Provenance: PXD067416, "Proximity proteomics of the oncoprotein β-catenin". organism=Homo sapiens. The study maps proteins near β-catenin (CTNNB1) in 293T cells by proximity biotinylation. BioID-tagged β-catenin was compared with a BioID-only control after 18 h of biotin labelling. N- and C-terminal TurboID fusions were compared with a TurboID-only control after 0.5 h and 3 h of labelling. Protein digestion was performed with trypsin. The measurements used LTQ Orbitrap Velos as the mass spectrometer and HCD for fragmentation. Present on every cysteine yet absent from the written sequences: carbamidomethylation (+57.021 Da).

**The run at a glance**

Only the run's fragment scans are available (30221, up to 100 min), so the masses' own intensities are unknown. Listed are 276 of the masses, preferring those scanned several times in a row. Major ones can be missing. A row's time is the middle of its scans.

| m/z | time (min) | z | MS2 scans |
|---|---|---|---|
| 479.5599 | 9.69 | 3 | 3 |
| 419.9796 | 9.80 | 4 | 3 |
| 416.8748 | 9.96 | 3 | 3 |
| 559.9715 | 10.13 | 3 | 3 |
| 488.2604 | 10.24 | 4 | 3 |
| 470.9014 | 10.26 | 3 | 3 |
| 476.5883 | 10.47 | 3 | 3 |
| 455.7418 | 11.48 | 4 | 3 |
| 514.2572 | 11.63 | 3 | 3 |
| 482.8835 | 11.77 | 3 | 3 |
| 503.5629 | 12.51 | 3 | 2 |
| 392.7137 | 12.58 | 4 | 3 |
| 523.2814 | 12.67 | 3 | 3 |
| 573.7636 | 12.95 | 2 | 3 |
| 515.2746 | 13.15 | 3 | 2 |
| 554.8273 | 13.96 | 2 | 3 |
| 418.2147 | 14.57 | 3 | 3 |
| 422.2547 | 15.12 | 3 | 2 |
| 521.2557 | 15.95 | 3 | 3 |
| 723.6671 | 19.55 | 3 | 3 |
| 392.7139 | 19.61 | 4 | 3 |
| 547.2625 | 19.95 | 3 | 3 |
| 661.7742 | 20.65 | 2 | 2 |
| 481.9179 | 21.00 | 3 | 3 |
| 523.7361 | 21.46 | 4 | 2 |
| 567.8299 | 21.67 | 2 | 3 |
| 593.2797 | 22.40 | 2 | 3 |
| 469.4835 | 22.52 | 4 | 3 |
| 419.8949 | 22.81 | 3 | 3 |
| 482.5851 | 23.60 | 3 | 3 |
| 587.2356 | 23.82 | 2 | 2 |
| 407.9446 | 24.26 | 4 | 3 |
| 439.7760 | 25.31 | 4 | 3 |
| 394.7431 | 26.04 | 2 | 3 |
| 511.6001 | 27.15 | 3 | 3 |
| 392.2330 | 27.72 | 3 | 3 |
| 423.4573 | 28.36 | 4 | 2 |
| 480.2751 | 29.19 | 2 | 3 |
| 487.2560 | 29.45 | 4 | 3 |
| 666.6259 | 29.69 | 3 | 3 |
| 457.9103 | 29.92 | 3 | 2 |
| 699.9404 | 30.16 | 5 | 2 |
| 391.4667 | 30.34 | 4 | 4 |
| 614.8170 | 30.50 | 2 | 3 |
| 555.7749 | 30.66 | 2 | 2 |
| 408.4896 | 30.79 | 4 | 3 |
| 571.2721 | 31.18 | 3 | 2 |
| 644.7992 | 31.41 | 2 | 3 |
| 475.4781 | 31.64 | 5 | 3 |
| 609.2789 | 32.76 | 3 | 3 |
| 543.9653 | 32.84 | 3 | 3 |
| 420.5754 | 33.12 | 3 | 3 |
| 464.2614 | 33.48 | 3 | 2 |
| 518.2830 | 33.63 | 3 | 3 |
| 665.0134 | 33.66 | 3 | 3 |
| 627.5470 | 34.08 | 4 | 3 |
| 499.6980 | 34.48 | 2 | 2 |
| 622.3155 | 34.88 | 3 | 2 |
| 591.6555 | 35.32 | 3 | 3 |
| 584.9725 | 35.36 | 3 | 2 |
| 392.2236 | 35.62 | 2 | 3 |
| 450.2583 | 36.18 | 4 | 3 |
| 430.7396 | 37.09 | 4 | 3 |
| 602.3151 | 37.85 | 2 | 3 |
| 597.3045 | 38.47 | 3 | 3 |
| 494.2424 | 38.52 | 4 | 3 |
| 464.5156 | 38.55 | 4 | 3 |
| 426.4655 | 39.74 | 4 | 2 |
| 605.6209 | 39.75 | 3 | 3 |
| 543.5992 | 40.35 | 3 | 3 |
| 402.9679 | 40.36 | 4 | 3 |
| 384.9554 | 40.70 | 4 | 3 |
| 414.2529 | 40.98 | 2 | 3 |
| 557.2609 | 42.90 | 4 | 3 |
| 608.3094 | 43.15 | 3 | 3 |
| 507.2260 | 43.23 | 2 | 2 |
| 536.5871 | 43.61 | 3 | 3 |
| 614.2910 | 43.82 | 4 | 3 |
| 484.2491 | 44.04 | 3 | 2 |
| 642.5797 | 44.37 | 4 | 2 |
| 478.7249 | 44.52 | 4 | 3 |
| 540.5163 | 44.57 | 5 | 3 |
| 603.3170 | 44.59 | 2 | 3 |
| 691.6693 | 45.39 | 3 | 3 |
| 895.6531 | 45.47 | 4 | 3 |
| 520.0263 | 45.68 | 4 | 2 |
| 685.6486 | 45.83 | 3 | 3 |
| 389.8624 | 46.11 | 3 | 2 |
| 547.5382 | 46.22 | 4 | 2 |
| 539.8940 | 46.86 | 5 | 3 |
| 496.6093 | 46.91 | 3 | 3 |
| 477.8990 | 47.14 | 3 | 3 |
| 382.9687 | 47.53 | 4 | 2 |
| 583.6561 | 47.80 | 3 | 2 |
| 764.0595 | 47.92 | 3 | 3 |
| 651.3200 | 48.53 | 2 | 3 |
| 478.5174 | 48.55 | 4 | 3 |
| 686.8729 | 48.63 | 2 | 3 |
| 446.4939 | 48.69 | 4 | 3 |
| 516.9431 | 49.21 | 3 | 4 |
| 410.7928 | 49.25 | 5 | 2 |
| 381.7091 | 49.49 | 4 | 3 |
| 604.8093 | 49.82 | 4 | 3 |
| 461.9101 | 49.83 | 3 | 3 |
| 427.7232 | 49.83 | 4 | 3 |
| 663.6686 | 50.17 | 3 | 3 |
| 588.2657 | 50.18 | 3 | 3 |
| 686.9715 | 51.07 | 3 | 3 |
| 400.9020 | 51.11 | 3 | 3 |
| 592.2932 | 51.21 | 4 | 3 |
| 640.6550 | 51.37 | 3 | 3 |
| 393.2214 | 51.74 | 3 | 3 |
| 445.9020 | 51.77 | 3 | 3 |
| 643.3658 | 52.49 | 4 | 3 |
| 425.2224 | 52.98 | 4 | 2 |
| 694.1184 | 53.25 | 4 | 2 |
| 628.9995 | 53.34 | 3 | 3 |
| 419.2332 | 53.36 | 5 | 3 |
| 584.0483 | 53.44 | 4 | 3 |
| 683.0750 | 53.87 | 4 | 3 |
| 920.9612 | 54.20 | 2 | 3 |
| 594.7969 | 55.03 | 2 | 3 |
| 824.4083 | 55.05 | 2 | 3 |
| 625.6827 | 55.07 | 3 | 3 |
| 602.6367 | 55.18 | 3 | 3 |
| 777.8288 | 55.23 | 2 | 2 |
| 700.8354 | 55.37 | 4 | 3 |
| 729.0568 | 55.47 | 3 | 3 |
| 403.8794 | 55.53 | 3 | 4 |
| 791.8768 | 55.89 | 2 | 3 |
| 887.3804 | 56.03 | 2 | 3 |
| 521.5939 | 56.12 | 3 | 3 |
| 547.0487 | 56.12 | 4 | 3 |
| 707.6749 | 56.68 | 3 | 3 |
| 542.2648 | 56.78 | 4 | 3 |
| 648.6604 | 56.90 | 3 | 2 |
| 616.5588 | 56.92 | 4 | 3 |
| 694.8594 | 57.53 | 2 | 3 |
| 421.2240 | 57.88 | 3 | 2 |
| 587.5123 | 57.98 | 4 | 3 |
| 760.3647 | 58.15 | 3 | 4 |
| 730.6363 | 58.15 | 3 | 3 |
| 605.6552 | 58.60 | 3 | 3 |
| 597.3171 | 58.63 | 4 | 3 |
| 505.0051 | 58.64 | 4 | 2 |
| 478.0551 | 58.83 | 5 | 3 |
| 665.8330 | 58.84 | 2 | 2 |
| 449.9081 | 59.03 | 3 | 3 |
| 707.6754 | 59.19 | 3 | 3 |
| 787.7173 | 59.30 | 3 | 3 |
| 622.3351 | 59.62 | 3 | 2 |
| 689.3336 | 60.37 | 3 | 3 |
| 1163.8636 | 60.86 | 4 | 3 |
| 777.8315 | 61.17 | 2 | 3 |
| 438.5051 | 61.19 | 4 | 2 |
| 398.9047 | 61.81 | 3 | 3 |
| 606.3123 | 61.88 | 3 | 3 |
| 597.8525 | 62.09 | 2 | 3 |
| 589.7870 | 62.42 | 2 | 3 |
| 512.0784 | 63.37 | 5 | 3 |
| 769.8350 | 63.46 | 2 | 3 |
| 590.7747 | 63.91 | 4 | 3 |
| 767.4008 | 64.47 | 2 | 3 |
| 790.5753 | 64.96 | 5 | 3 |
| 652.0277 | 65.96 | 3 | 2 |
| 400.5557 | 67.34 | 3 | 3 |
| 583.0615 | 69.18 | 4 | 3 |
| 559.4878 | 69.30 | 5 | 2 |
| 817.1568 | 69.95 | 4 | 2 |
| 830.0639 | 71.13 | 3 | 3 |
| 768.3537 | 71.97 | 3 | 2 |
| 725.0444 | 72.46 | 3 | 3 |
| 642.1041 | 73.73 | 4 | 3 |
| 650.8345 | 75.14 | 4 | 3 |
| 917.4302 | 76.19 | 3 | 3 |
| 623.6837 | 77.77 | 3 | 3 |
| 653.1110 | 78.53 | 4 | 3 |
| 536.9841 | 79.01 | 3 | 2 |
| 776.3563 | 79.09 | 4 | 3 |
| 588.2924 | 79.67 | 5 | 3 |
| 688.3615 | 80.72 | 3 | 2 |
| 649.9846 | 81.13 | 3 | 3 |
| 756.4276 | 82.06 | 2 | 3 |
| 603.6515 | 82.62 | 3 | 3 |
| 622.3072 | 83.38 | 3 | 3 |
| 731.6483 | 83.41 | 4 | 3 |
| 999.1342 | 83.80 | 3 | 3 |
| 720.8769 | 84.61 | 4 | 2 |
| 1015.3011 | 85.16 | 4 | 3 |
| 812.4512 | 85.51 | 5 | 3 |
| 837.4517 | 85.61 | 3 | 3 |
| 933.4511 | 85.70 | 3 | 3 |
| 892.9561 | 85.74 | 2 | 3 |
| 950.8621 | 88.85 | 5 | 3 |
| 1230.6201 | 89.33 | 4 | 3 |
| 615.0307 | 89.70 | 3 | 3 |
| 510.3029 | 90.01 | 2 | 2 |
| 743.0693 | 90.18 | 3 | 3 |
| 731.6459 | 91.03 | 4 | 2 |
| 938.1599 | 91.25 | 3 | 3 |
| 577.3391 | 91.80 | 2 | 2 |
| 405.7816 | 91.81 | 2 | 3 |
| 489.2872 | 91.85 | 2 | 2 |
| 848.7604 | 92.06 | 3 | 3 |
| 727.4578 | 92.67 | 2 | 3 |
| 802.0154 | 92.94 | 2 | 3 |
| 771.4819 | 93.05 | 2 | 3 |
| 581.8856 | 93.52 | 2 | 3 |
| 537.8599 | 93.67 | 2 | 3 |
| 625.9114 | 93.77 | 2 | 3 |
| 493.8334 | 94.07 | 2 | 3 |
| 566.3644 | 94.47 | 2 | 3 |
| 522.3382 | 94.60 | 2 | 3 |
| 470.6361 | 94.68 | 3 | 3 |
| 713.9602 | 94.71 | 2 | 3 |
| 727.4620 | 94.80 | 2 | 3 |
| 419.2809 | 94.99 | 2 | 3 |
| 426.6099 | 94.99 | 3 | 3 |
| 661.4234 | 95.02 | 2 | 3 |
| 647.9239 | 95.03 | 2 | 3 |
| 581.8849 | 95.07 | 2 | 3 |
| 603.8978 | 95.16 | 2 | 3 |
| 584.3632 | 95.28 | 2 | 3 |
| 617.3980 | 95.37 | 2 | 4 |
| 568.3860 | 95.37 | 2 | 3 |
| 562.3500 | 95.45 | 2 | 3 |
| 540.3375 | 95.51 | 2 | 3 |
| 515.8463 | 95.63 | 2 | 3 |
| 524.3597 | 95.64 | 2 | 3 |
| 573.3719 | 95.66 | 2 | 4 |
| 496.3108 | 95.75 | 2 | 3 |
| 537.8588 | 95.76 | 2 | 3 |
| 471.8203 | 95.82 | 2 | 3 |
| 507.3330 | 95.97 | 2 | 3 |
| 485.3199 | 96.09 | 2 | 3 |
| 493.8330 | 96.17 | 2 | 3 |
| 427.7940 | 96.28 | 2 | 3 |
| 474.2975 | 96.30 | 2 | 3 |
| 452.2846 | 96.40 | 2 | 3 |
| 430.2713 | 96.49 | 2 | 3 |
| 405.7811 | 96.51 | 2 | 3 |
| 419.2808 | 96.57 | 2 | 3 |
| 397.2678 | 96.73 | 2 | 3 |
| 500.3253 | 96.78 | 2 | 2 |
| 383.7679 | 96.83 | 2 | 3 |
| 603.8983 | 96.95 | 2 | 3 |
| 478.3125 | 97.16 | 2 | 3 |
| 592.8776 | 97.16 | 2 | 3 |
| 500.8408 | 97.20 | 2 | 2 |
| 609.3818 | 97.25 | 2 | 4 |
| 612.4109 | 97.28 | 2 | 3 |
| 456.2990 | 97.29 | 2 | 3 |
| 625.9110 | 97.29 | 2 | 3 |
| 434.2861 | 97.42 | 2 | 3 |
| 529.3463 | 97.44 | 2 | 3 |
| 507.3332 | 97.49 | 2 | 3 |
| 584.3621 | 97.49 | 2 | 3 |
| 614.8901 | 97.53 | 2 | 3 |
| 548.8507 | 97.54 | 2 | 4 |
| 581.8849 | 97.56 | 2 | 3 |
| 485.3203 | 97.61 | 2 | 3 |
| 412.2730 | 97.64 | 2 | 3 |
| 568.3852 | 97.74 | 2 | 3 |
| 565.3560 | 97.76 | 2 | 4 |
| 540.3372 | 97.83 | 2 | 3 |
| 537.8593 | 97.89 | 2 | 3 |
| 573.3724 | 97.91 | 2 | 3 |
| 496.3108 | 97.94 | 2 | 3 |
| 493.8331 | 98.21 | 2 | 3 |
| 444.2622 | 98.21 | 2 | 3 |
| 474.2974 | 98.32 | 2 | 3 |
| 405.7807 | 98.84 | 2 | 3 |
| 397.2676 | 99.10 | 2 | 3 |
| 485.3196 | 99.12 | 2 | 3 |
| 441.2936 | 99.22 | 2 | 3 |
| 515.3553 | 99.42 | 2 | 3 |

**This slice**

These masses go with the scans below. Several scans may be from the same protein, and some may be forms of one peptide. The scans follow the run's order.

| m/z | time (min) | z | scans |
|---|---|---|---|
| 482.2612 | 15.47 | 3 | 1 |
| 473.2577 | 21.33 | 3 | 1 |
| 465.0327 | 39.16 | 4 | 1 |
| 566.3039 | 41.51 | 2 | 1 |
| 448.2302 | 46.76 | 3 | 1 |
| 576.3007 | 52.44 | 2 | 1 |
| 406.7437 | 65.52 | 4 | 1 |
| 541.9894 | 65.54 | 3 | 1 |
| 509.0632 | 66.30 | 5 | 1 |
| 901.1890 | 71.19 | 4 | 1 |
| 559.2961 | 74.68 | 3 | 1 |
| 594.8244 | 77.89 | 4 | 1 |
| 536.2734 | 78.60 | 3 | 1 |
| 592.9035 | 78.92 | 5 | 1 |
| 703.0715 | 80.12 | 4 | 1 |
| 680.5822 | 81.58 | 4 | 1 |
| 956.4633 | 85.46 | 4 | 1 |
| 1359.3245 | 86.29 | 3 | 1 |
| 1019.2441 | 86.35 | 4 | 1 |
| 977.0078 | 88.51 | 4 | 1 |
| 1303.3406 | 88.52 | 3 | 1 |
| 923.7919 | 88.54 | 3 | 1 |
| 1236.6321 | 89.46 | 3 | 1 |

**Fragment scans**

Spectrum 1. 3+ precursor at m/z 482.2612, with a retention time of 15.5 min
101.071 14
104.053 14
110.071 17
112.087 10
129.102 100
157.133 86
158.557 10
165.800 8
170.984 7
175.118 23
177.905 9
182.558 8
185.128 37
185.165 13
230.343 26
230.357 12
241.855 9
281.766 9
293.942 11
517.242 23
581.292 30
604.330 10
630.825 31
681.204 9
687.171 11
Fragment assignments:
  175.12 y1
  604.33 y4
  517.24 y8++
  581.29 y9++
  630.83 y10++
  185.13 b2
  157.13 a2
  101.07 immonium Q
  112.09 immonium R-NH3
Likeliest peptide: ALVKEQGDRICR, 90%

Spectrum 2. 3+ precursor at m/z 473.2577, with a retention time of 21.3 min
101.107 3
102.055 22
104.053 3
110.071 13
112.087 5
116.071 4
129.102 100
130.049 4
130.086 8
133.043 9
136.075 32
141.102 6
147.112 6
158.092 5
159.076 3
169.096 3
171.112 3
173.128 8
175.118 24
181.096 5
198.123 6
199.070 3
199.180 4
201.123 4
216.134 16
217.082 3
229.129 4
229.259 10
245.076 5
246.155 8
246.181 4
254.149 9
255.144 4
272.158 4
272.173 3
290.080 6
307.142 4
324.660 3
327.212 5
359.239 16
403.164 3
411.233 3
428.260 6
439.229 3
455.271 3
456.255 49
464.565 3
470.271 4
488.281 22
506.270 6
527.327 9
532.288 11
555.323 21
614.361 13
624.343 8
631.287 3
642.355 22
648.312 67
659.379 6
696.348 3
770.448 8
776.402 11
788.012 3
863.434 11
Fragment assignments:
  175.12 y1
  246.16 y2
  359.24 y3
  488.28 y4
  648.31 y5
  324.66 y5++
  776.40 y6
  863.43 y7
  327.21 b3
  456.26 b4
  555.32 b5
  642.36 b6
  770.45 b7
  158.09 y1-NH3
  229.13 y2-NH3
  470.27 y4-H2O
  631.29 y5-NH3
  439.23 b4-NH3
  624.34 b6-H2O
  428.26 a4
  527.33 a5
  614.36 a6
  171.11 internal-GL
  198.12 internal-SK-H2O
  216.13 internal-SK
  290.08 internal-CE
  403.16 internal-CEI
  101.11 immonium K
  102.06 immonium E
  112.09 immonium R-NH3
  133.04 immonium C(cam)
Likeliest peptide: RGLEVSKCEIAR, 99%

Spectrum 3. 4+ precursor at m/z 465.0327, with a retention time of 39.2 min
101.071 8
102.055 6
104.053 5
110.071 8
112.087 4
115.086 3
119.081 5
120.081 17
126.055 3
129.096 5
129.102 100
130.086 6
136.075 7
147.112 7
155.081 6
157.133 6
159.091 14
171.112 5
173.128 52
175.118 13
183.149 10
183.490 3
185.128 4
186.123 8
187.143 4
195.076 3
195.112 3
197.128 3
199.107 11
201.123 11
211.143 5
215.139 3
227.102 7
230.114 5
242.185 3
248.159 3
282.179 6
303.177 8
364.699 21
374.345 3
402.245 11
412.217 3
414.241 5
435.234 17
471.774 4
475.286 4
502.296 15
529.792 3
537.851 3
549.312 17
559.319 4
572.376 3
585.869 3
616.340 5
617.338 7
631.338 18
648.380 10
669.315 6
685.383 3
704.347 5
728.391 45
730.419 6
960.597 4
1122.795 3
Fragment assignments:
  175.12 y1
  303.18 y3
  402.25 y4
  549.31 y5
  648.38 y6
  960.60 y9
  585.87 y11++
  199.11 b2-NH3
  101.07 immonium Q
  112.09 immonium R-NH3
  120.08 immonium F
Likeliest peptide: KSSAQGKPLALKVFVAGR, 90%

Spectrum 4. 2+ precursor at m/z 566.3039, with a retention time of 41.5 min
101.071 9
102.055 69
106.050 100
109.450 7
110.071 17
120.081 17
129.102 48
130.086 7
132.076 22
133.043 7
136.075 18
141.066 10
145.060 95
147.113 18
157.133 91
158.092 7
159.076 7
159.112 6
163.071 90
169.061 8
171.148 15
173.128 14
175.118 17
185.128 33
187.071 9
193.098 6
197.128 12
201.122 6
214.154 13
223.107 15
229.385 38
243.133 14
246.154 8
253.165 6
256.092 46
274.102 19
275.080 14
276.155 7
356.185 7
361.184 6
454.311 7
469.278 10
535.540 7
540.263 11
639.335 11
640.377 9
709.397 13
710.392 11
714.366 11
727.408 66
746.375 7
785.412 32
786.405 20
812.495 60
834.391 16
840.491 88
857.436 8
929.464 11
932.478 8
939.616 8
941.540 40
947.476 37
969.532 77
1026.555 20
Fragment assignments:
  106.05 y1
  163.07 y2
  834.39 y8
  947.48 y9
  185.13 b2
  454.31 b4
  640.38 b6
  727.41 b7
  840.49 b8
  969.53 b9
  1026.56 b10
  145.06 y2-H2O
  274.10 y3-H2O
  929.46 y9-H2O
  709.40 b7-H2O
  157.13 a2
  812.50 a8
  941.54 a9
  159.08 internal-EG-CO
  169.06 internal-EG-H2O
  173.13 internal-SL-CO
  187.07 internal-EG
  201.12 internal-SL
  243.13 internal-LE
  102.06 immonium E
Likeliest peptide: AIIREGSLEGS, 99%

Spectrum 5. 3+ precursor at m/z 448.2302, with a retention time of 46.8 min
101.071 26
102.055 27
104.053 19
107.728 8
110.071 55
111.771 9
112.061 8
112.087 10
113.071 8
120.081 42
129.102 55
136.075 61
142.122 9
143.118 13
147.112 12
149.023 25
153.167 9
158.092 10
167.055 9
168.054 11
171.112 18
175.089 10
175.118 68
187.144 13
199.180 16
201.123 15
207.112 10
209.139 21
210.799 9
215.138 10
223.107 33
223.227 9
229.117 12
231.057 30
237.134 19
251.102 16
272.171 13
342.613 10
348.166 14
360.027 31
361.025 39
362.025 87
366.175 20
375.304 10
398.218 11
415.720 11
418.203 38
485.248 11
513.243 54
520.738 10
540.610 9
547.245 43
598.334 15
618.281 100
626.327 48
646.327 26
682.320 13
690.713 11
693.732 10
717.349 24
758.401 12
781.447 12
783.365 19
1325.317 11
Fragment assignments:
  175.12 y1
  418.20 y3
  547.25 y4
  618.28 y5
  717.35 y6
  415.72 y7++
  237.13 b2
  366.18 b3
  513.24 b4
  626.33 b5
  158.09 y1-NH3
  348.17 b3-H2O
  209.14 a2
  485.25 a4
  598.33 a5
  102.06 immonium E
  110.07 immonium H
  112.09 immonium R-NH3
  120.08 immonium F
Likeliest peptide: HVEFLVAENER, 99%

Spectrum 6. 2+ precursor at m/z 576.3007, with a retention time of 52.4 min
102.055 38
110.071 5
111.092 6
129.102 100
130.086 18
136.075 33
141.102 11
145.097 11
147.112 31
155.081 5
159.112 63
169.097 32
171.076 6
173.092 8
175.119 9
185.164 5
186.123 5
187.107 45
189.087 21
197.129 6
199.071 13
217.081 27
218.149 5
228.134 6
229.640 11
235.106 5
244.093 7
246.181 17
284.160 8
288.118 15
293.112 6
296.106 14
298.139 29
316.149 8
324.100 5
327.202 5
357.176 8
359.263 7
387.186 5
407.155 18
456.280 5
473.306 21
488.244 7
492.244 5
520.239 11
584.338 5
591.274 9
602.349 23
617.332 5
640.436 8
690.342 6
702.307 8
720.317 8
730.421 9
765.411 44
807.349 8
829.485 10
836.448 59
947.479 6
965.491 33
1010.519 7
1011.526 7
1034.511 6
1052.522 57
Fragment assignments:
  147.11 y1
  246.18 y2
  359.26 y3
  473.31 y4
  602.35 y5
  765.41 y6
  836.45 y7
  965.49 y8
  1052.52 y9
  187.11 b2
  316.15 b3
  387.19 b4
  129.10 y1-H2O
  130.09 y1-NH3
  456.28 y4-NH3
  584.34 y5-H2O
  947.48 y8-H2O
  1034.51 y9-H2O
  169.10 b2-H2O
  298.14 b3-H2O
  159.11 a2
  189.09 internal-SE-CO
  199.07 internal-SE-H2O
  217.08 internal-SE
  228.13 internal-NL
  235.11 internal-AY
  244.09 internal-EN
  288.12 internal-SEA
  293.11 internal-YE
  327.20 internal-NLV
  357.18 internal-ENL
  407.16 internal-YEN
  520.24 internal-YENL
  102.06 immonium E
  136.08 immonium Y
Likeliest peptide: VSEAYENLVK, 99%

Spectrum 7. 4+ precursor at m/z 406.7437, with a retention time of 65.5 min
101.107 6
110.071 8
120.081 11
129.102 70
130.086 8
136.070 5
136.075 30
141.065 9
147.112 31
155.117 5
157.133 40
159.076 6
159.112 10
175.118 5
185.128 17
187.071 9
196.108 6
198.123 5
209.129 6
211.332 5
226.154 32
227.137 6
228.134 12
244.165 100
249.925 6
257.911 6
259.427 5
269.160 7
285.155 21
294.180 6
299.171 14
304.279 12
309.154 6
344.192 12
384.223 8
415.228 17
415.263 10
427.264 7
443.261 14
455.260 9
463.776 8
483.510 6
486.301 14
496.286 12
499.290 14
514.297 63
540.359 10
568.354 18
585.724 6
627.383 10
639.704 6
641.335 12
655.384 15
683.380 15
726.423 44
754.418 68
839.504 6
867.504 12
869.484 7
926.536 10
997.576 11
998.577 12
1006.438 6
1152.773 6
Fragment assignments:
  147.11 y1
  244.17 y2
  926.54 y9
  463.78 y9++
  344.19 b4
  443.26 b5
  514.30 b6
  627.38 b7
  997.58 b11
  499.29 b11++
  129.10 y1-H2O
  130.09 y1-NH3
  226.15 y2-H2O
  227.14 y2-NH3
  455.26 y9-NH3++
  198.12 b2-H2O
  496.29 b6-H2O
  415.26 a5
  486.30 a6
  228.13 internal-GAV
  299.17 internal-GAVA
  101.11 immonium K
  998.58 b11 iso1
Likeliest peptide: SKGAVAIADAIRGGLPK, 99%

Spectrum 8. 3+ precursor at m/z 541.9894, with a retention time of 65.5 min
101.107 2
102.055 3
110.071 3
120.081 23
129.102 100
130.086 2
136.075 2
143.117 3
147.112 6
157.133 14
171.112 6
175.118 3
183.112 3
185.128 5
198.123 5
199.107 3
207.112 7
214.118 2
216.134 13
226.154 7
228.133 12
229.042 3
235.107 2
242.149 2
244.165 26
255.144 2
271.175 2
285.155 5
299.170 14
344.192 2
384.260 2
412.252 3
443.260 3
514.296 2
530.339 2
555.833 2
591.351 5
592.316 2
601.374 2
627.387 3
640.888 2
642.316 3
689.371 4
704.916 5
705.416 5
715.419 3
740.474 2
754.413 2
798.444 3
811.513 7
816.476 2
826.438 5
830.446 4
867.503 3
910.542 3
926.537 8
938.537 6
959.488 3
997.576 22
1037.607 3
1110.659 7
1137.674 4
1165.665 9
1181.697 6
The same neutral mass as scan 7, in a different charge state and at about the same time. The peaks in common include scan 7's b4, b5, b6, y1, y2 and y9.
Fragment assignments:
  147.11 y1
  244.17 y2
  740.47 y7
  811.51 y8
  926.54 y9
  1110.66 y11
  555.83 y11++
  1181.70 y12
  591.35 y12++
  640.89 y13++
  704.92 y15++
  216.13 b2
  344.19 b4
  443.26 b5
  514.30 b6
  129.10 y1-H2O
  130.09 y1-NH3
  226.15 y2-H2O
  198.12 b2-H2O
  199.11 b2-NH3
  255.14 b3-H2O
  228.13 internal-GAV
  242.15 internal-AVA
  299.17 internal-GAVA
  101.11 immonium K
  705.42 y15++ iso1
Likeliest peptide: SKGAVAIADAIRGGLPK, 99%

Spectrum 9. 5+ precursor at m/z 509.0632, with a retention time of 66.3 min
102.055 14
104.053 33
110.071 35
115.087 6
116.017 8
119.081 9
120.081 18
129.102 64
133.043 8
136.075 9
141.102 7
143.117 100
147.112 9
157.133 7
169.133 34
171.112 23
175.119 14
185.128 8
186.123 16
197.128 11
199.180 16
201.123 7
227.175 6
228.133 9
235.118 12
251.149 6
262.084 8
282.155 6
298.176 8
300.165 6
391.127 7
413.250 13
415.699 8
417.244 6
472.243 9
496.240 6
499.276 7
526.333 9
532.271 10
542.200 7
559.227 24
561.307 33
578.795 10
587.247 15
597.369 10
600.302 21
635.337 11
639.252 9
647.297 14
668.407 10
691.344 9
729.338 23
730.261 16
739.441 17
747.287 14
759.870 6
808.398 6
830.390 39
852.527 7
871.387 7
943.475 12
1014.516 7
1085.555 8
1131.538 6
Fragment assignments:
  147.11 y1
  600.30 y4
  729.34 y5
  830.39 y6
  415.70 y6++
  943.48 y7
  472.24 y7++
  1014.52 y8
  1085.56 y9
  578.80 y10++
  635.34 y11++
  561.31 y16+++
  228.13 b2
  559.23 b5
  747.29 b7
  129.10 y1-H2O
  542.20 b5-NH3
  730.26 b7-NH3
  300.17 internal-GGGK
  391.13 internal-TEC
  102.06 immonium E
  104.05 immonium M
  110.07 immonium H
  133.04 immonium C(cam)
Likeliest peptide: LNNCGMGIGGGKILAAALTECHRK, 99%

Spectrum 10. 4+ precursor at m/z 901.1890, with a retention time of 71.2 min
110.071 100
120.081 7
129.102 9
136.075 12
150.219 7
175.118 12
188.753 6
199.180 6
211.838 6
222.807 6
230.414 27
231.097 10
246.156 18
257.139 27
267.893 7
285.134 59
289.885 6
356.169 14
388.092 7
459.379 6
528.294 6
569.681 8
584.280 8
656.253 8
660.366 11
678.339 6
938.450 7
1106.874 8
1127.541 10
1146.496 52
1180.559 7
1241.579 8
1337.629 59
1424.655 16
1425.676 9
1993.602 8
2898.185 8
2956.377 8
Fragment assignments:
  175.12 y1
  246.16 y2
  660.37 y6
  938.45 y8
  1337.63 y12
  1424.66 y13
  285.13 b2
  356.17 b3
  584.28 b5
  257.14 a2
  110.07 immonium H
  120.08 immonium F
  136.08 immonium Y
Likeliest peptide: HFALDAAATVAAQRDTTVISHSPNTSYDTALEAR with an M+1 precursor, 75% or HFALDAAATVAAQ(+0.98)RDTTVISHSPNTSYDTALEAR, 15%
The extra dalton could be deamidation or an isotope peak.

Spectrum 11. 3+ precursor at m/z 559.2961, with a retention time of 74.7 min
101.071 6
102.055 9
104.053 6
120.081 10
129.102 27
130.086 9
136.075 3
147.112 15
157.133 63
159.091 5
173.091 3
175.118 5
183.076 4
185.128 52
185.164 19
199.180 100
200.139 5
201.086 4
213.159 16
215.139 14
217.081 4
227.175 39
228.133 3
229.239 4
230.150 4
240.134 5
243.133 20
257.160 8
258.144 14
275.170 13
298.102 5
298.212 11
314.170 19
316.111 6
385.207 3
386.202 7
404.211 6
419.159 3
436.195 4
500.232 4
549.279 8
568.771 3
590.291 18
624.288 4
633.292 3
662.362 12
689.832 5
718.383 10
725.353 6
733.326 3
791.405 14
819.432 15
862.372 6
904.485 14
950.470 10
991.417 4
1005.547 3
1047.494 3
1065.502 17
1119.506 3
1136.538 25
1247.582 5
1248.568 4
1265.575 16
Fragment assignments:
  147.11 y1
  275.17 y2
  404.21 y3
  590.29 y4
  718.38 y5
  819.43 y6
  950.47 y7
  1065.50 y8
  1136.54 y9
  568.77 y9++
  1265.58 y10
  633.29 y10++
  689.83 y11++
  725.35 y12++
  227.18 b2
  298.21 b3
  129.10 y1-H2O
  130.09 y1-NH3
  257.16 y2-H2O
  258.14 y2-NH3
  386.20 y3-H2O
  1047.49 y8-H2O
  1119.51 y9-NH3
  624.29 y10-H2O++
  199.18 a2
  157.13 internal-LA-CO
  173.09 internal-EA-CO
  183.08 internal-EA-H2O
  185.13 internal-LA
  201.09 internal-EA
  215.14 internal-LE-CO
  230.15 internal-TK
  243.13 internal-LE
  298.10 internal-EAD-H2O
  314.17 internal-ALE
  316.11 internal-EAD
  385.21 internal-ALEA
  419.16 internal-ADMT
  101.07 immonium Q
  102.06 immonium E
  104.05 immonium M
  159.09 immonium W
Likeliest peptide: ILALEADMTKWEQK, 99%

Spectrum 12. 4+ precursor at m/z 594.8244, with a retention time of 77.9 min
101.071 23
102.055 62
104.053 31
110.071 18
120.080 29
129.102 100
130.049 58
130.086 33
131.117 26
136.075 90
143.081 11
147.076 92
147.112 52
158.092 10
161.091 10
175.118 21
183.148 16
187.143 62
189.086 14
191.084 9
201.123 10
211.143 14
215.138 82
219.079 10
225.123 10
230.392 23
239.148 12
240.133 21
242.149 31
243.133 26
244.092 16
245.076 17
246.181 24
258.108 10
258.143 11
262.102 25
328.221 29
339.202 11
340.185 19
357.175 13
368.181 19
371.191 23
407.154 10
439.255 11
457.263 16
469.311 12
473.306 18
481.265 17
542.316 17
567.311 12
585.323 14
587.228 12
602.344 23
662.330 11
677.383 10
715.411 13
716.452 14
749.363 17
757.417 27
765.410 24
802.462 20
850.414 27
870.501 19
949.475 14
Relative to scan 6, the neutral mass is about 1224.68 Da heavier. Recurring here: that scan's y1, y2, y4, y5 and y6.
Fragment assignments:
  147.11 y1
  246.18 y2
  473.31 y4
  602.34 y5
  765.41 y6
  242.15 b2
  469.31 b4
  129.10 y1-H2O
  130.09 y1-NH3
  585.32 y5-NH3
  225.12 b2-NH3
  357.18 internal-ENL
  371.19 internal-EIQ
  407.15 internal-YEN
  101.07 immonium Q
  102.06 immonium E
  136.08 immonium Y
Likeliest peptide: LQKVETEIQRVSEAYENLVK, 90%

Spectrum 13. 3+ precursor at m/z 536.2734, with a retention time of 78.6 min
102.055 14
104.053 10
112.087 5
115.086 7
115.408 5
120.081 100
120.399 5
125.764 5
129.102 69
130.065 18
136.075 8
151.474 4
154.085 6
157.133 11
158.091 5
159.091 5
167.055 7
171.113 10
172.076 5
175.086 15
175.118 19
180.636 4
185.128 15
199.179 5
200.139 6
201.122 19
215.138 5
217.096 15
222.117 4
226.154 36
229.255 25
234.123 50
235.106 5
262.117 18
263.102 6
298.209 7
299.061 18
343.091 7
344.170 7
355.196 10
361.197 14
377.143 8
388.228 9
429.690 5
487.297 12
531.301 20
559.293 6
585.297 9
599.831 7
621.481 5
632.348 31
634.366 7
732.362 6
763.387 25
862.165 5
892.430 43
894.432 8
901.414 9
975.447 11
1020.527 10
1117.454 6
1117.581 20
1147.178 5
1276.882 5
Fragment assignments:
  175.12 y1
  361.20 y2
  531.30 y4
  632.35 y5
  763.39 y6
  892.43 y7
  1020.53 y8
  1117.58 y9
  559.29 y9++
  262.12 b2
  377.14 b3
  975.45 b8
  158.09 y1-NH3
  344.17 y2-NH3
  234.12 a2
  171.11 internal-GI
  226.15 internal-PK
  235.11 internal-FD-CO
  263.10 internal-FD
  355.20 internal-PKE
  102.06 immonium E
  104.05 immonium M
  112.09 immonium R-NH3
  120.08 immonium F
  159.09 immonium W
Likeliest peptide: NFDIPKEMTGIWR, 99%

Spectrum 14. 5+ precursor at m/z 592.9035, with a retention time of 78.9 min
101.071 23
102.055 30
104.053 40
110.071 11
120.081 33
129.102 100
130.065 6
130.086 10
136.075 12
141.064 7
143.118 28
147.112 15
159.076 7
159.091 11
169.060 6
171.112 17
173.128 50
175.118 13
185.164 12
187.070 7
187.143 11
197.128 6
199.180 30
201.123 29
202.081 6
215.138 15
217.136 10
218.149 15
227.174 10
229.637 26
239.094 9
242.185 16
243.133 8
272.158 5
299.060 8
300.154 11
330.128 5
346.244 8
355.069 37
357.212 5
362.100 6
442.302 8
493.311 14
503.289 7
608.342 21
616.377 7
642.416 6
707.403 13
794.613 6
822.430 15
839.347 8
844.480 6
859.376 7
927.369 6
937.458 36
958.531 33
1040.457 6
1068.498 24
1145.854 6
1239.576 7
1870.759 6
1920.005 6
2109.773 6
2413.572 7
Fragment assignments:
  147.11 y1
  218.15 y2
  346.24 y3
  493.31 y4
  608.34 y5
  707.40 y6
  822.43 y7
  937.46 y8
  1068.50 y9
  242.19 b2
  442.30 b4
  642.42 b6
  129.10 y1-H2O
  130.09 y1-NH3
  201.12 y2-NH3
  272.16 internal-LSA
  300.15 internal-IEG
  330.13 internal-DDV
  362.10 internal-MDD
  101.07 immonium Q
  102.06 immonium E
  104.05 immonium M
  110.07 immonium H
  120.08 immonium F
Likeliest peptide: LKTVLSANADHMAQIEGLMDDVDFKAK, 90%

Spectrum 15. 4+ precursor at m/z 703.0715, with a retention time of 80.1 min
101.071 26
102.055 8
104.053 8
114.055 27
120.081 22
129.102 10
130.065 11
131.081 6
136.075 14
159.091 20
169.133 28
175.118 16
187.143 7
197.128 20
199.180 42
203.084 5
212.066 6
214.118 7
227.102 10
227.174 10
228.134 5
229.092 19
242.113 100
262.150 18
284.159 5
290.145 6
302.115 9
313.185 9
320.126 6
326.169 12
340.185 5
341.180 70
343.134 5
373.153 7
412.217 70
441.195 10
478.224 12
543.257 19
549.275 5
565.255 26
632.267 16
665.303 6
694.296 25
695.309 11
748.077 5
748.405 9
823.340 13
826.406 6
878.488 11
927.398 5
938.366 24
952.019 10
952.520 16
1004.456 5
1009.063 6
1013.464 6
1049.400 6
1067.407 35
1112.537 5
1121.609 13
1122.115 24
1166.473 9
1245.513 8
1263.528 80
Fragment assignments:
  1013.46 y8
  1112.54 y9
  665.30 b5
  927.40 b7
  129.10 y1-H2O
  101.07 immonium Q
  102.06 immonium E
  104.05 immonium M
  120.08 immonium F
  136.08 immonium Y
  159.09 immonium W
Likeliest peptide: KNQMYFDWGPGEMLVCETSFNKK, 60%

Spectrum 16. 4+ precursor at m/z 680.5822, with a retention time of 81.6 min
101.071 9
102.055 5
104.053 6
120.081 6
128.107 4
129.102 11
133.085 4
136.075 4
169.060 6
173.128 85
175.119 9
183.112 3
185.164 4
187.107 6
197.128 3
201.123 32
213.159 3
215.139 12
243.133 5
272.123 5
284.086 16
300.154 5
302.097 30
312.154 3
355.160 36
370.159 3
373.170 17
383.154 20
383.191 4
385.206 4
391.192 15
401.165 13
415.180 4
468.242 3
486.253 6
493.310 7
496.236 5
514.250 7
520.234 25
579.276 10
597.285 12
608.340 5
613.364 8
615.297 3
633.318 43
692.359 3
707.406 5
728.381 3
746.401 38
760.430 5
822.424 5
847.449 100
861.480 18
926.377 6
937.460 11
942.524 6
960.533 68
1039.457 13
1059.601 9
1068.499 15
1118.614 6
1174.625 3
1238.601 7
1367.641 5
Against scan 14, the neutral mass is about 241.18 Da lighter. Recurring here: scan 14's y4, y5, y6, y7, y8 and y9. Moved by the same mass: scan 14's b4 to 201.12 (b2 here).
Fragment assignments:
  493.31 y4
  608.34 y5
  707.41 y6
  822.42 y7
  937.46 y8
  1068.50 y9
  1238.60 y11
  1367.64 y12
  201.12 b2
  129.10 y1-H2O
  183.11 b2-H2O
  173.13 a2
  300.15 internal-IEG
  101.07 immonium Q
  102.06 immonium E
  104.05 immonium M
  120.08 immonium F
Likeliest peptide: TVLSANADHMAQIEGLMDDVDFKAK, 90%
Likely also present: ELSAVTFPDIIR (2+, m/z 680.88): y1 175.12, b2 243.13, y5 613.36, y6 760.43, y7 861.48, y10 1118.61

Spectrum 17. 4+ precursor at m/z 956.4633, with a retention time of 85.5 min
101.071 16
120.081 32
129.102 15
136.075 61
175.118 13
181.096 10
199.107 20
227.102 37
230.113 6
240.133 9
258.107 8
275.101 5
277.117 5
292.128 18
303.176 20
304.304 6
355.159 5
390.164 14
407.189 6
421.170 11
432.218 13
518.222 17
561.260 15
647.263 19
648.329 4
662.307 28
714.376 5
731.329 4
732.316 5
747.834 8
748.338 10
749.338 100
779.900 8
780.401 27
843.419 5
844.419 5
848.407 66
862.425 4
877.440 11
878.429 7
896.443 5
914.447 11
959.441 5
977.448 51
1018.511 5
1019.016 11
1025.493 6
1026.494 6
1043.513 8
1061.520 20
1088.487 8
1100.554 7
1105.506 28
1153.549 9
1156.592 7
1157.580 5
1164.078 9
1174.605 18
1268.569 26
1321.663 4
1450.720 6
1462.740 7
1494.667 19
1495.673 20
Fragment assignments:
  175.12 y1
  303.18 y2
  432.22 y3
  561.26 y4
  662.31 y5
  749.34 y6
  848.41 y7
  977.45 y8
  1105.51 y9
  1268.57 y10
  1494.67 y12
  747.83 y12++
  714.38 b7
  843.42 b8
  914.45 b9
  1061.52 b10
  1174.61 b11
  1321.66 b12
  1450.72 b13
  1018.51 b18++
  1164.08 b20++
  731.33 y6-H2O
  732.32 y6-NH3
  959.44 y8-H2O
  1088.49 y9-NH3
  240.13 b2-H2O
  896.44 b9-H2O
  1043.51 b10-H2O
  1156.59 b11-H2O
  1157.58 b11-NH3
  199.11 internal-PE-CO
  227.10 internal-PE
  230.11 internal-TQ
  258.11 internal-QE
  277.12 internal-FE
  292.13 internal-YQ
  355.16 internal-QPE
  390.16 internal-PEY
  421.17 internal-EYQ
  518.22 internal-YQPE
  647.26 internal-PEYQE
  101.07 immonium Q
  120.08 immonium F
  136.08 immonium Y
  748.34 y12++ iso1
  844.42 b8 iso1
  1019.02 b18++ iso1
  1495.67 y12 iso1
Likeliest peptide: EKAANSLEAFIFETQDKLYQPEYQEVSTEEQR with an M+2 precursor, 98%

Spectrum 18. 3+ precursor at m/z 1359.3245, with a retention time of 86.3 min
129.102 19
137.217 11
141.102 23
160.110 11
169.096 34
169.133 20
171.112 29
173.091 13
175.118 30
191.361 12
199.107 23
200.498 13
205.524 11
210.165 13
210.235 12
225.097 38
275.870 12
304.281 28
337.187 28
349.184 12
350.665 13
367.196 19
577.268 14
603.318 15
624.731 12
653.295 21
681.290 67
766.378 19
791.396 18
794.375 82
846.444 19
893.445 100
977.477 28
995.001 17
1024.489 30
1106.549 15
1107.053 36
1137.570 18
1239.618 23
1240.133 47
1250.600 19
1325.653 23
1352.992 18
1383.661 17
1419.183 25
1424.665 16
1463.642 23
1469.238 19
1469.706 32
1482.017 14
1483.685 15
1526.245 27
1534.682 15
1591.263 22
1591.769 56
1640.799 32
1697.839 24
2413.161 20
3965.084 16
Fragment assignments:
  175.12 y1
  846.44 y7
  995.00 y18++
  1240.13 y22++
  1383.66 y25++
  1419.18 y26++
  1469.71 y27++
  1526.25 y28++
  1591.77 y29++
  1697.84 y31++
  171.11 b2
  681.29 b7
  794.38 b8
  893.45 b9
  1024.49 b10
  1137.57 b11
  1424.67 b14
  603.32 y5-NH3
  653.30 a7
  766.38 a8
  1352.99 parent-H2O+++
  173.09 internal-TA
Likeliest peptide: VASGNDHLVMLTADGDLYTLGCGEQGQ(+0.98)LGRVPELFANR with an M+1 precursor, 40% or VASGNDHLVMLTADGDLYTLGCGEQ(+0.98)GQLGRVPELFANR with an M+1 precursor, 40% or VASGNDHLVMLTADGDLYTLGCGEQGQLGRVPELFAN(+0.98)R with an M+1 precursor, 5%

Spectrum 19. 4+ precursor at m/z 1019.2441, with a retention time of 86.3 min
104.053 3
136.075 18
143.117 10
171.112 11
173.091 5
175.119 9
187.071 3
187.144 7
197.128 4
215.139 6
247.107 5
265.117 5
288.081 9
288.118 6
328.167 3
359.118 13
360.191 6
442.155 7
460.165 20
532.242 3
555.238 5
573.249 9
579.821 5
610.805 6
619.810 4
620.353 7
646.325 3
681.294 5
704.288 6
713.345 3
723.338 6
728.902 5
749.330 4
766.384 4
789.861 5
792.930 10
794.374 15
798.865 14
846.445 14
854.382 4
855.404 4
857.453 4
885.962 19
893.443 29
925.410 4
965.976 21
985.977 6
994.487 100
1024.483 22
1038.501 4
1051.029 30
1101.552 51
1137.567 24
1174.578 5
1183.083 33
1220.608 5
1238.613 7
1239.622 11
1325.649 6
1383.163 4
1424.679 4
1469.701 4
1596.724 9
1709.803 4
Fragment assignments:
  175.12 y1
  620.35 y5
  846.45 y7
  579.82 y10++
  728.90 y13++
  792.93 y14++
  857.45 y15++
  885.96 y16++
  965.98 y17++
  994.49 y18++
  1051.03 y19++
  1101.55 y20++
  1183.08 y21++
  1239.62 y22++
  1325.65 y24++
  1383.16 y25++
  171.11 b2
  681.29 b7
  794.37 b8
  893.44 b9
  1024.48 b10
  1137.57 b11
  1238.61 b12
  619.81 b12++
  1424.68 b14
  1596.72 b16
  798.87 b16++
  1709.80 b17
  855.40 b17++
  985.98 y18-NH3++
  1174.58 y21-NH3++
  1220.61 b12-H2O
  610.81 b12-H2O++
  646.33 b13-H2O++
  789.86 b16-H2O++
  143.12 a2
  766.38 a8
  173.09 internal-TA
  187.07 internal-AD
  187.14 internal-LT-CO
  197.13 internal-VP
  215.14 internal-LT
  247.11 internal-YT-H2O
  265.12 internal-YT
  288.08 internal-DGD
  288.12 internal-TAD
  359.12 internal-ADGD
  104.05 immonium M
  136.08 immonium Y
Likeliest peptide: VASGNDHLVMLTADGDLYTLGCGEQGQLGRVPELFANR, 90%

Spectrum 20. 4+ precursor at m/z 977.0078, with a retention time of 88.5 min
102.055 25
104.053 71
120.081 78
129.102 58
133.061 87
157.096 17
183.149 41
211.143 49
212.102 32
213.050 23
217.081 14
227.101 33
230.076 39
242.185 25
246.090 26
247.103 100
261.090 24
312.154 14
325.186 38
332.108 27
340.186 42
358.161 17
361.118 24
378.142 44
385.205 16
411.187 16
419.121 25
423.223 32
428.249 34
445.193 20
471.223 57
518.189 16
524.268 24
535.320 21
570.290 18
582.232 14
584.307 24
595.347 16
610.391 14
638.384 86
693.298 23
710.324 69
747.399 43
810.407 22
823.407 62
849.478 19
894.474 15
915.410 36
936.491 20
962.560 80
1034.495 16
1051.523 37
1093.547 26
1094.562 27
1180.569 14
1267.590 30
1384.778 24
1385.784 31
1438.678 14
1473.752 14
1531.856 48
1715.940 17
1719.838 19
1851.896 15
Fragment assignments:
  133.06 y1
  247.10 y2
  378.14 y3
  582.23 y5
  710.32 y6
  823.41 y7
  936.49 y8
  1051.52 y9
  1180.57 y10
  1267.59 y11
  428.25 b4
  638.38 b6
  849.48 b8
  962.56 b9
  1384.78 b13
  1531.86 b14
  1715.94 b16
  230.08 y2-NH3
  361.12 y3-NH3
  693.30 y6-NH3
  1034.50 y9-NH3
  610.39 a6
  183.15 internal-IP-CO
  211.14 internal-IP
  212.10 internal-PN
  217.08 internal-SE
  227.10 internal-PE
  242.19 internal-LK
  246.09 internal-MN
  261.09 internal-ME
  325.19 internal-IPN
  332.11 internal-SED
  340.19 internal-PEL
  358.16 internal-EDI
  411.19 internal-PSPE
  423.22 internal-PPLD
  445.19 internal-LSED
  471.22 internal-PLME
  524.27 internal-PSPEL
  535.32 internal-PIPNL
  570.29 internal-PPLDF
  584.31 internal-PLMEL
  102.06 immonium E
  104.05 immonium M
  120.08 immonium F
  1385.78 b13 iso1
Likeliest peptide: AKDIPIPNLPPLDFPSPELPLMELSEDILKGFMNN, 99%

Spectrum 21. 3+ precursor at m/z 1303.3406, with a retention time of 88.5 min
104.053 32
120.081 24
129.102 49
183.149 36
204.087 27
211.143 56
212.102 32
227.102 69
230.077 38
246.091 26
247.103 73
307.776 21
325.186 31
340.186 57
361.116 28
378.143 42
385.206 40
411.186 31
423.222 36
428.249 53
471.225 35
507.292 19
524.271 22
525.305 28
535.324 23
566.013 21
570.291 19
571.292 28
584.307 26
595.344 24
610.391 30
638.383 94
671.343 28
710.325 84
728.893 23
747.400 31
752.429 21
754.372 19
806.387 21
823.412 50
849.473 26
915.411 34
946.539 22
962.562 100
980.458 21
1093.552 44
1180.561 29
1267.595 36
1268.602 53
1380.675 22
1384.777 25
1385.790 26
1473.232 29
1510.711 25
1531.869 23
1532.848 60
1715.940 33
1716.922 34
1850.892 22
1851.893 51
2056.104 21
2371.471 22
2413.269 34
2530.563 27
Fragment assignments:
  247.10 y2
  378.14 y3
  710.33 y6
  823.41 y7
  1180.56 y10
  1267.60 y11
  1380.68 y12
  1850.89 y16
  428.25 b4
  525.31 b5
  638.38 b6
  849.47 b8
  962.56 b9
  1384.78 b13
  1715.94 b16
  230.08 y2-NH3
  361.12 y3-NH3
  806.39 y7-NH3
  507.29 b5-H2O
  610.39 a6
  325.19 internal-IPN
  340.19 internal-PEL
  411.19 internal-PSPE
  423.22 internal-PPLD
  471.23 internal-PLME
  524.27 internal-PSPEL
  535.32 internal-PIPNL
  570.29 internal-PPLDF
  584.31 internal-PLMEL
  671.34 internal-PLMELS
  104.05 immonium M
  120.08 immonium F
  571.29 internal-PPLDF iso1
  1268.60 y11 iso1
  1385.79 b13 iso1
  1851.89 y16 iso1
Likeliest peptide: AKDIPIPNLPPLDFPSPELPLMELSEDILKGFMNN with an M+3 precursor, 90%

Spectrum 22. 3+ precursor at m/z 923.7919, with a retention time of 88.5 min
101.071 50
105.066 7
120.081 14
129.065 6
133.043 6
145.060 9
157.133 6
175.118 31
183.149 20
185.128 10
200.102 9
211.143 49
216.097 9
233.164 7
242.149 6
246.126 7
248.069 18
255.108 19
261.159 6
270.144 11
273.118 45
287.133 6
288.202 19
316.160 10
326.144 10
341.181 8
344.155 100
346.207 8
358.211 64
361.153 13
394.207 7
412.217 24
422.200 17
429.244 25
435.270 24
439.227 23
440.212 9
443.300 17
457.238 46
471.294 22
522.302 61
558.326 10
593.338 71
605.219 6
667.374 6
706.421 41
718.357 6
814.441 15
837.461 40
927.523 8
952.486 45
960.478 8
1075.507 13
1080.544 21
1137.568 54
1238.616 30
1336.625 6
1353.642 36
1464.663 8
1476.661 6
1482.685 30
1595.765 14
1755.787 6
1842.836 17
Fragment assignments:
  175.12 y1
  288.20 y2
  435.27 y3
  522.30 y4
  593.34 y5
  706.42 y6
  837.46 y7
  952.49 y8
  1080.54 y9
  1137.57 y10
  1238.62 y11
  1353.64 y12
  1482.69 y13
  1595.77 y14
  1755.79 y15
  1842.84 y16
  145.06 b2
  273.12 b3
  344.16 b4
  457.24 b5
  667.37 b7
  814.44 b8
  927.52 b9
  1336.63 y12-NH3
  1464.66 y13-H2O
  255.11 b3-H2O
  326.14 b4-H2O
  439.23 b5-H2O
  440.21 b5-NH3
  316.16 a4
  429.24 a5
  157.13 internal-AL-CO
  183.15 internal-LP-CO
  185.13 internal-AL
  200.10 internal-QA
  211.14 internal-LP
  216.10 internal-SQ
  233.16 internal-LF-CO
  248.07 internal-SC
  261.16 internal-LF
  287.13 internal-SQA
  358.21 internal-PLF
  361.15 internal-ISC
  471.29 internal-LPLF
  558.33 internal-PLFIS
  718.36 internal-PLFISC
  101.07 immonium Q
  120.08 immonium F
  133.04 immonium C(cam)
Likeliest peptide: GSQALPLFISCLEDTGQDMLASFLR, 99%

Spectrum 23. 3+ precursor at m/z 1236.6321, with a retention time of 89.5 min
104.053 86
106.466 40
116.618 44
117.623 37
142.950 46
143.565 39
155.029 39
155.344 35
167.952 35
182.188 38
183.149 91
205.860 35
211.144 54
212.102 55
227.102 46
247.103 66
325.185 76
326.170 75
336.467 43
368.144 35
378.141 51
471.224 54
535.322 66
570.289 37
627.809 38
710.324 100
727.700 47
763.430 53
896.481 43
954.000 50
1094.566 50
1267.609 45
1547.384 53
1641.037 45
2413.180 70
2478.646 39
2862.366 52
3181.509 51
Fragment assignments:
  247.10 y2
  378.14 y3
  710.32 y6
  1267.61 y11
  326.17 b3
  763.43 b7
  325.19 internal-IPN
  471.22 internal-PLME
  535.32 internal-PIPNL
  570.29 internal-PPLDF
  104.05 immonium M
Likeliest peptide: DIPIPNLPPLDFPSPELPLMELSEDILKGFMNN with an M+2 precursor, 60%

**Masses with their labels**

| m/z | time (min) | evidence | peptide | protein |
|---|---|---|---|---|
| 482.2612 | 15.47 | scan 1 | ALVKEQGDRICR | CORO1B |
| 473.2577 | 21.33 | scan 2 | RGLEVSKCEIAR | CORO1B |
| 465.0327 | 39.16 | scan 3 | KSSAQGKPLALKVFVAGR | RANGAP1 |
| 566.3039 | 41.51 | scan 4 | AIIREGSLEGS | NUP85 |
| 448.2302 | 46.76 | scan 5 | HVEFLVAENER | NRBF2 |
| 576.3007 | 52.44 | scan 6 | VSEAYENLVK | AMOT |
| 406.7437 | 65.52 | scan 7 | SKGAVAIADAIRGGLPK | RANGAP1 |
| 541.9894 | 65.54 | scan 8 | SKGAVAIADAIRGGLPK | RANGAP1 |
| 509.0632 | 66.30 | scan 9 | LNNCGMGIGGGKILAAALTECHRK | RANGAP1 |
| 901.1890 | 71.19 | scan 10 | HFALDAAATVAAQRDTTVISHSPNTSYDTALEAR with an M+1 precursor (uncertain) | AMOT |
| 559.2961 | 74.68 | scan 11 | ILALEADMTKWEQK | AMOT (or a close relative) |
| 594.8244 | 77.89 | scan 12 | LQKVETEIQRVSEAYENLVK | AMOT |
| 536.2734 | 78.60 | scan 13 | NFDIPKEMTGIWR | CLIC4 |
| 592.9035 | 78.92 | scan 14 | LKTVLSANADHMAQIEGLMDDVDFKAK | HYOU1 |
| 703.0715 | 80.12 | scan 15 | KNQMYFDWGPGEMLVCETSFNKK (uncertain) | NUP85, if the peptide is right |
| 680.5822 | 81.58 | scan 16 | TVLSANADHMAQIEGLMDDVDFKAK | HYOU1 |
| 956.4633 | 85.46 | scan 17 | EKAANSLEAFIFETQDKLYQPEYQEVSTEEQR with an M+2 precursor | HYOU1 |
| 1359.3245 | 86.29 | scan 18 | VASGNDHLVMLTADGDLYTLGCGEQGQ(+0.98)LGRVPELFANR with an M+1 precursor (uncertain) | RCC1 |
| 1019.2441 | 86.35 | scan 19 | VASGNDHLVMLTADGDLYTLGCGEQGQLGRVPELFANR | RCC1 |
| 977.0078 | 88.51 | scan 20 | AKDIPIPNLPPLDFPSPELPLMELSEDILKGFMNN | NRBF2 |
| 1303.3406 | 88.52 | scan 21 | AKDIPIPNLPPLDFPSPELPLMELSEDILKGFMNN with an M+3 precursor | NRBF2 |
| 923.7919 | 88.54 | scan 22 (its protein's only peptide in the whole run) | GSQALPLFISCLEDTGQDMLASFLR | CASP9 (rests on one peptide) |
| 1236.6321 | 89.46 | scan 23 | DIPIPNLPPLDFPSPELPLMELSEDILKGFMNN with an M+2 precursor (uncertain) | NRBF2, if the peptide is right |

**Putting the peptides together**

- Scans 1 and 2: 2 peptides of Coronin-1B (CORO1B, Q9BR76). These scans cover residues 325-336 and 465-476 of its 489 residues.
- Scans 3, 7, 8 and 9: 3 peptides of Ran GTPase-activating protein 1 (RANGAP1, P46060). These scans cover residues 149-189 and 278-294 of its 587 residues.
- Scans 5, 20 and 21: 2 peptides of Nuclear receptor-binding factor 2 (NRBF2, Q96F24). These scans cover residues 181-191 and 253-287 of its 287 residues. Scan 23 may belong here too.
- Scans 6, 10, 11 and 12: 4 peptides of Angiomotin (AMOT, Q4VCS5). These scans cover residues 462-481, 671-684 and 693-726 of its 1084 residues. 1 of the peptides could also come from a close relative.
- Scans 14, 16 and 17: 3 peptides of Hypoxia up-regulated protein 1 (HYOU1, Q9Y4L1). These scans cover residues 316-342 and 737-768 of its 999 residues.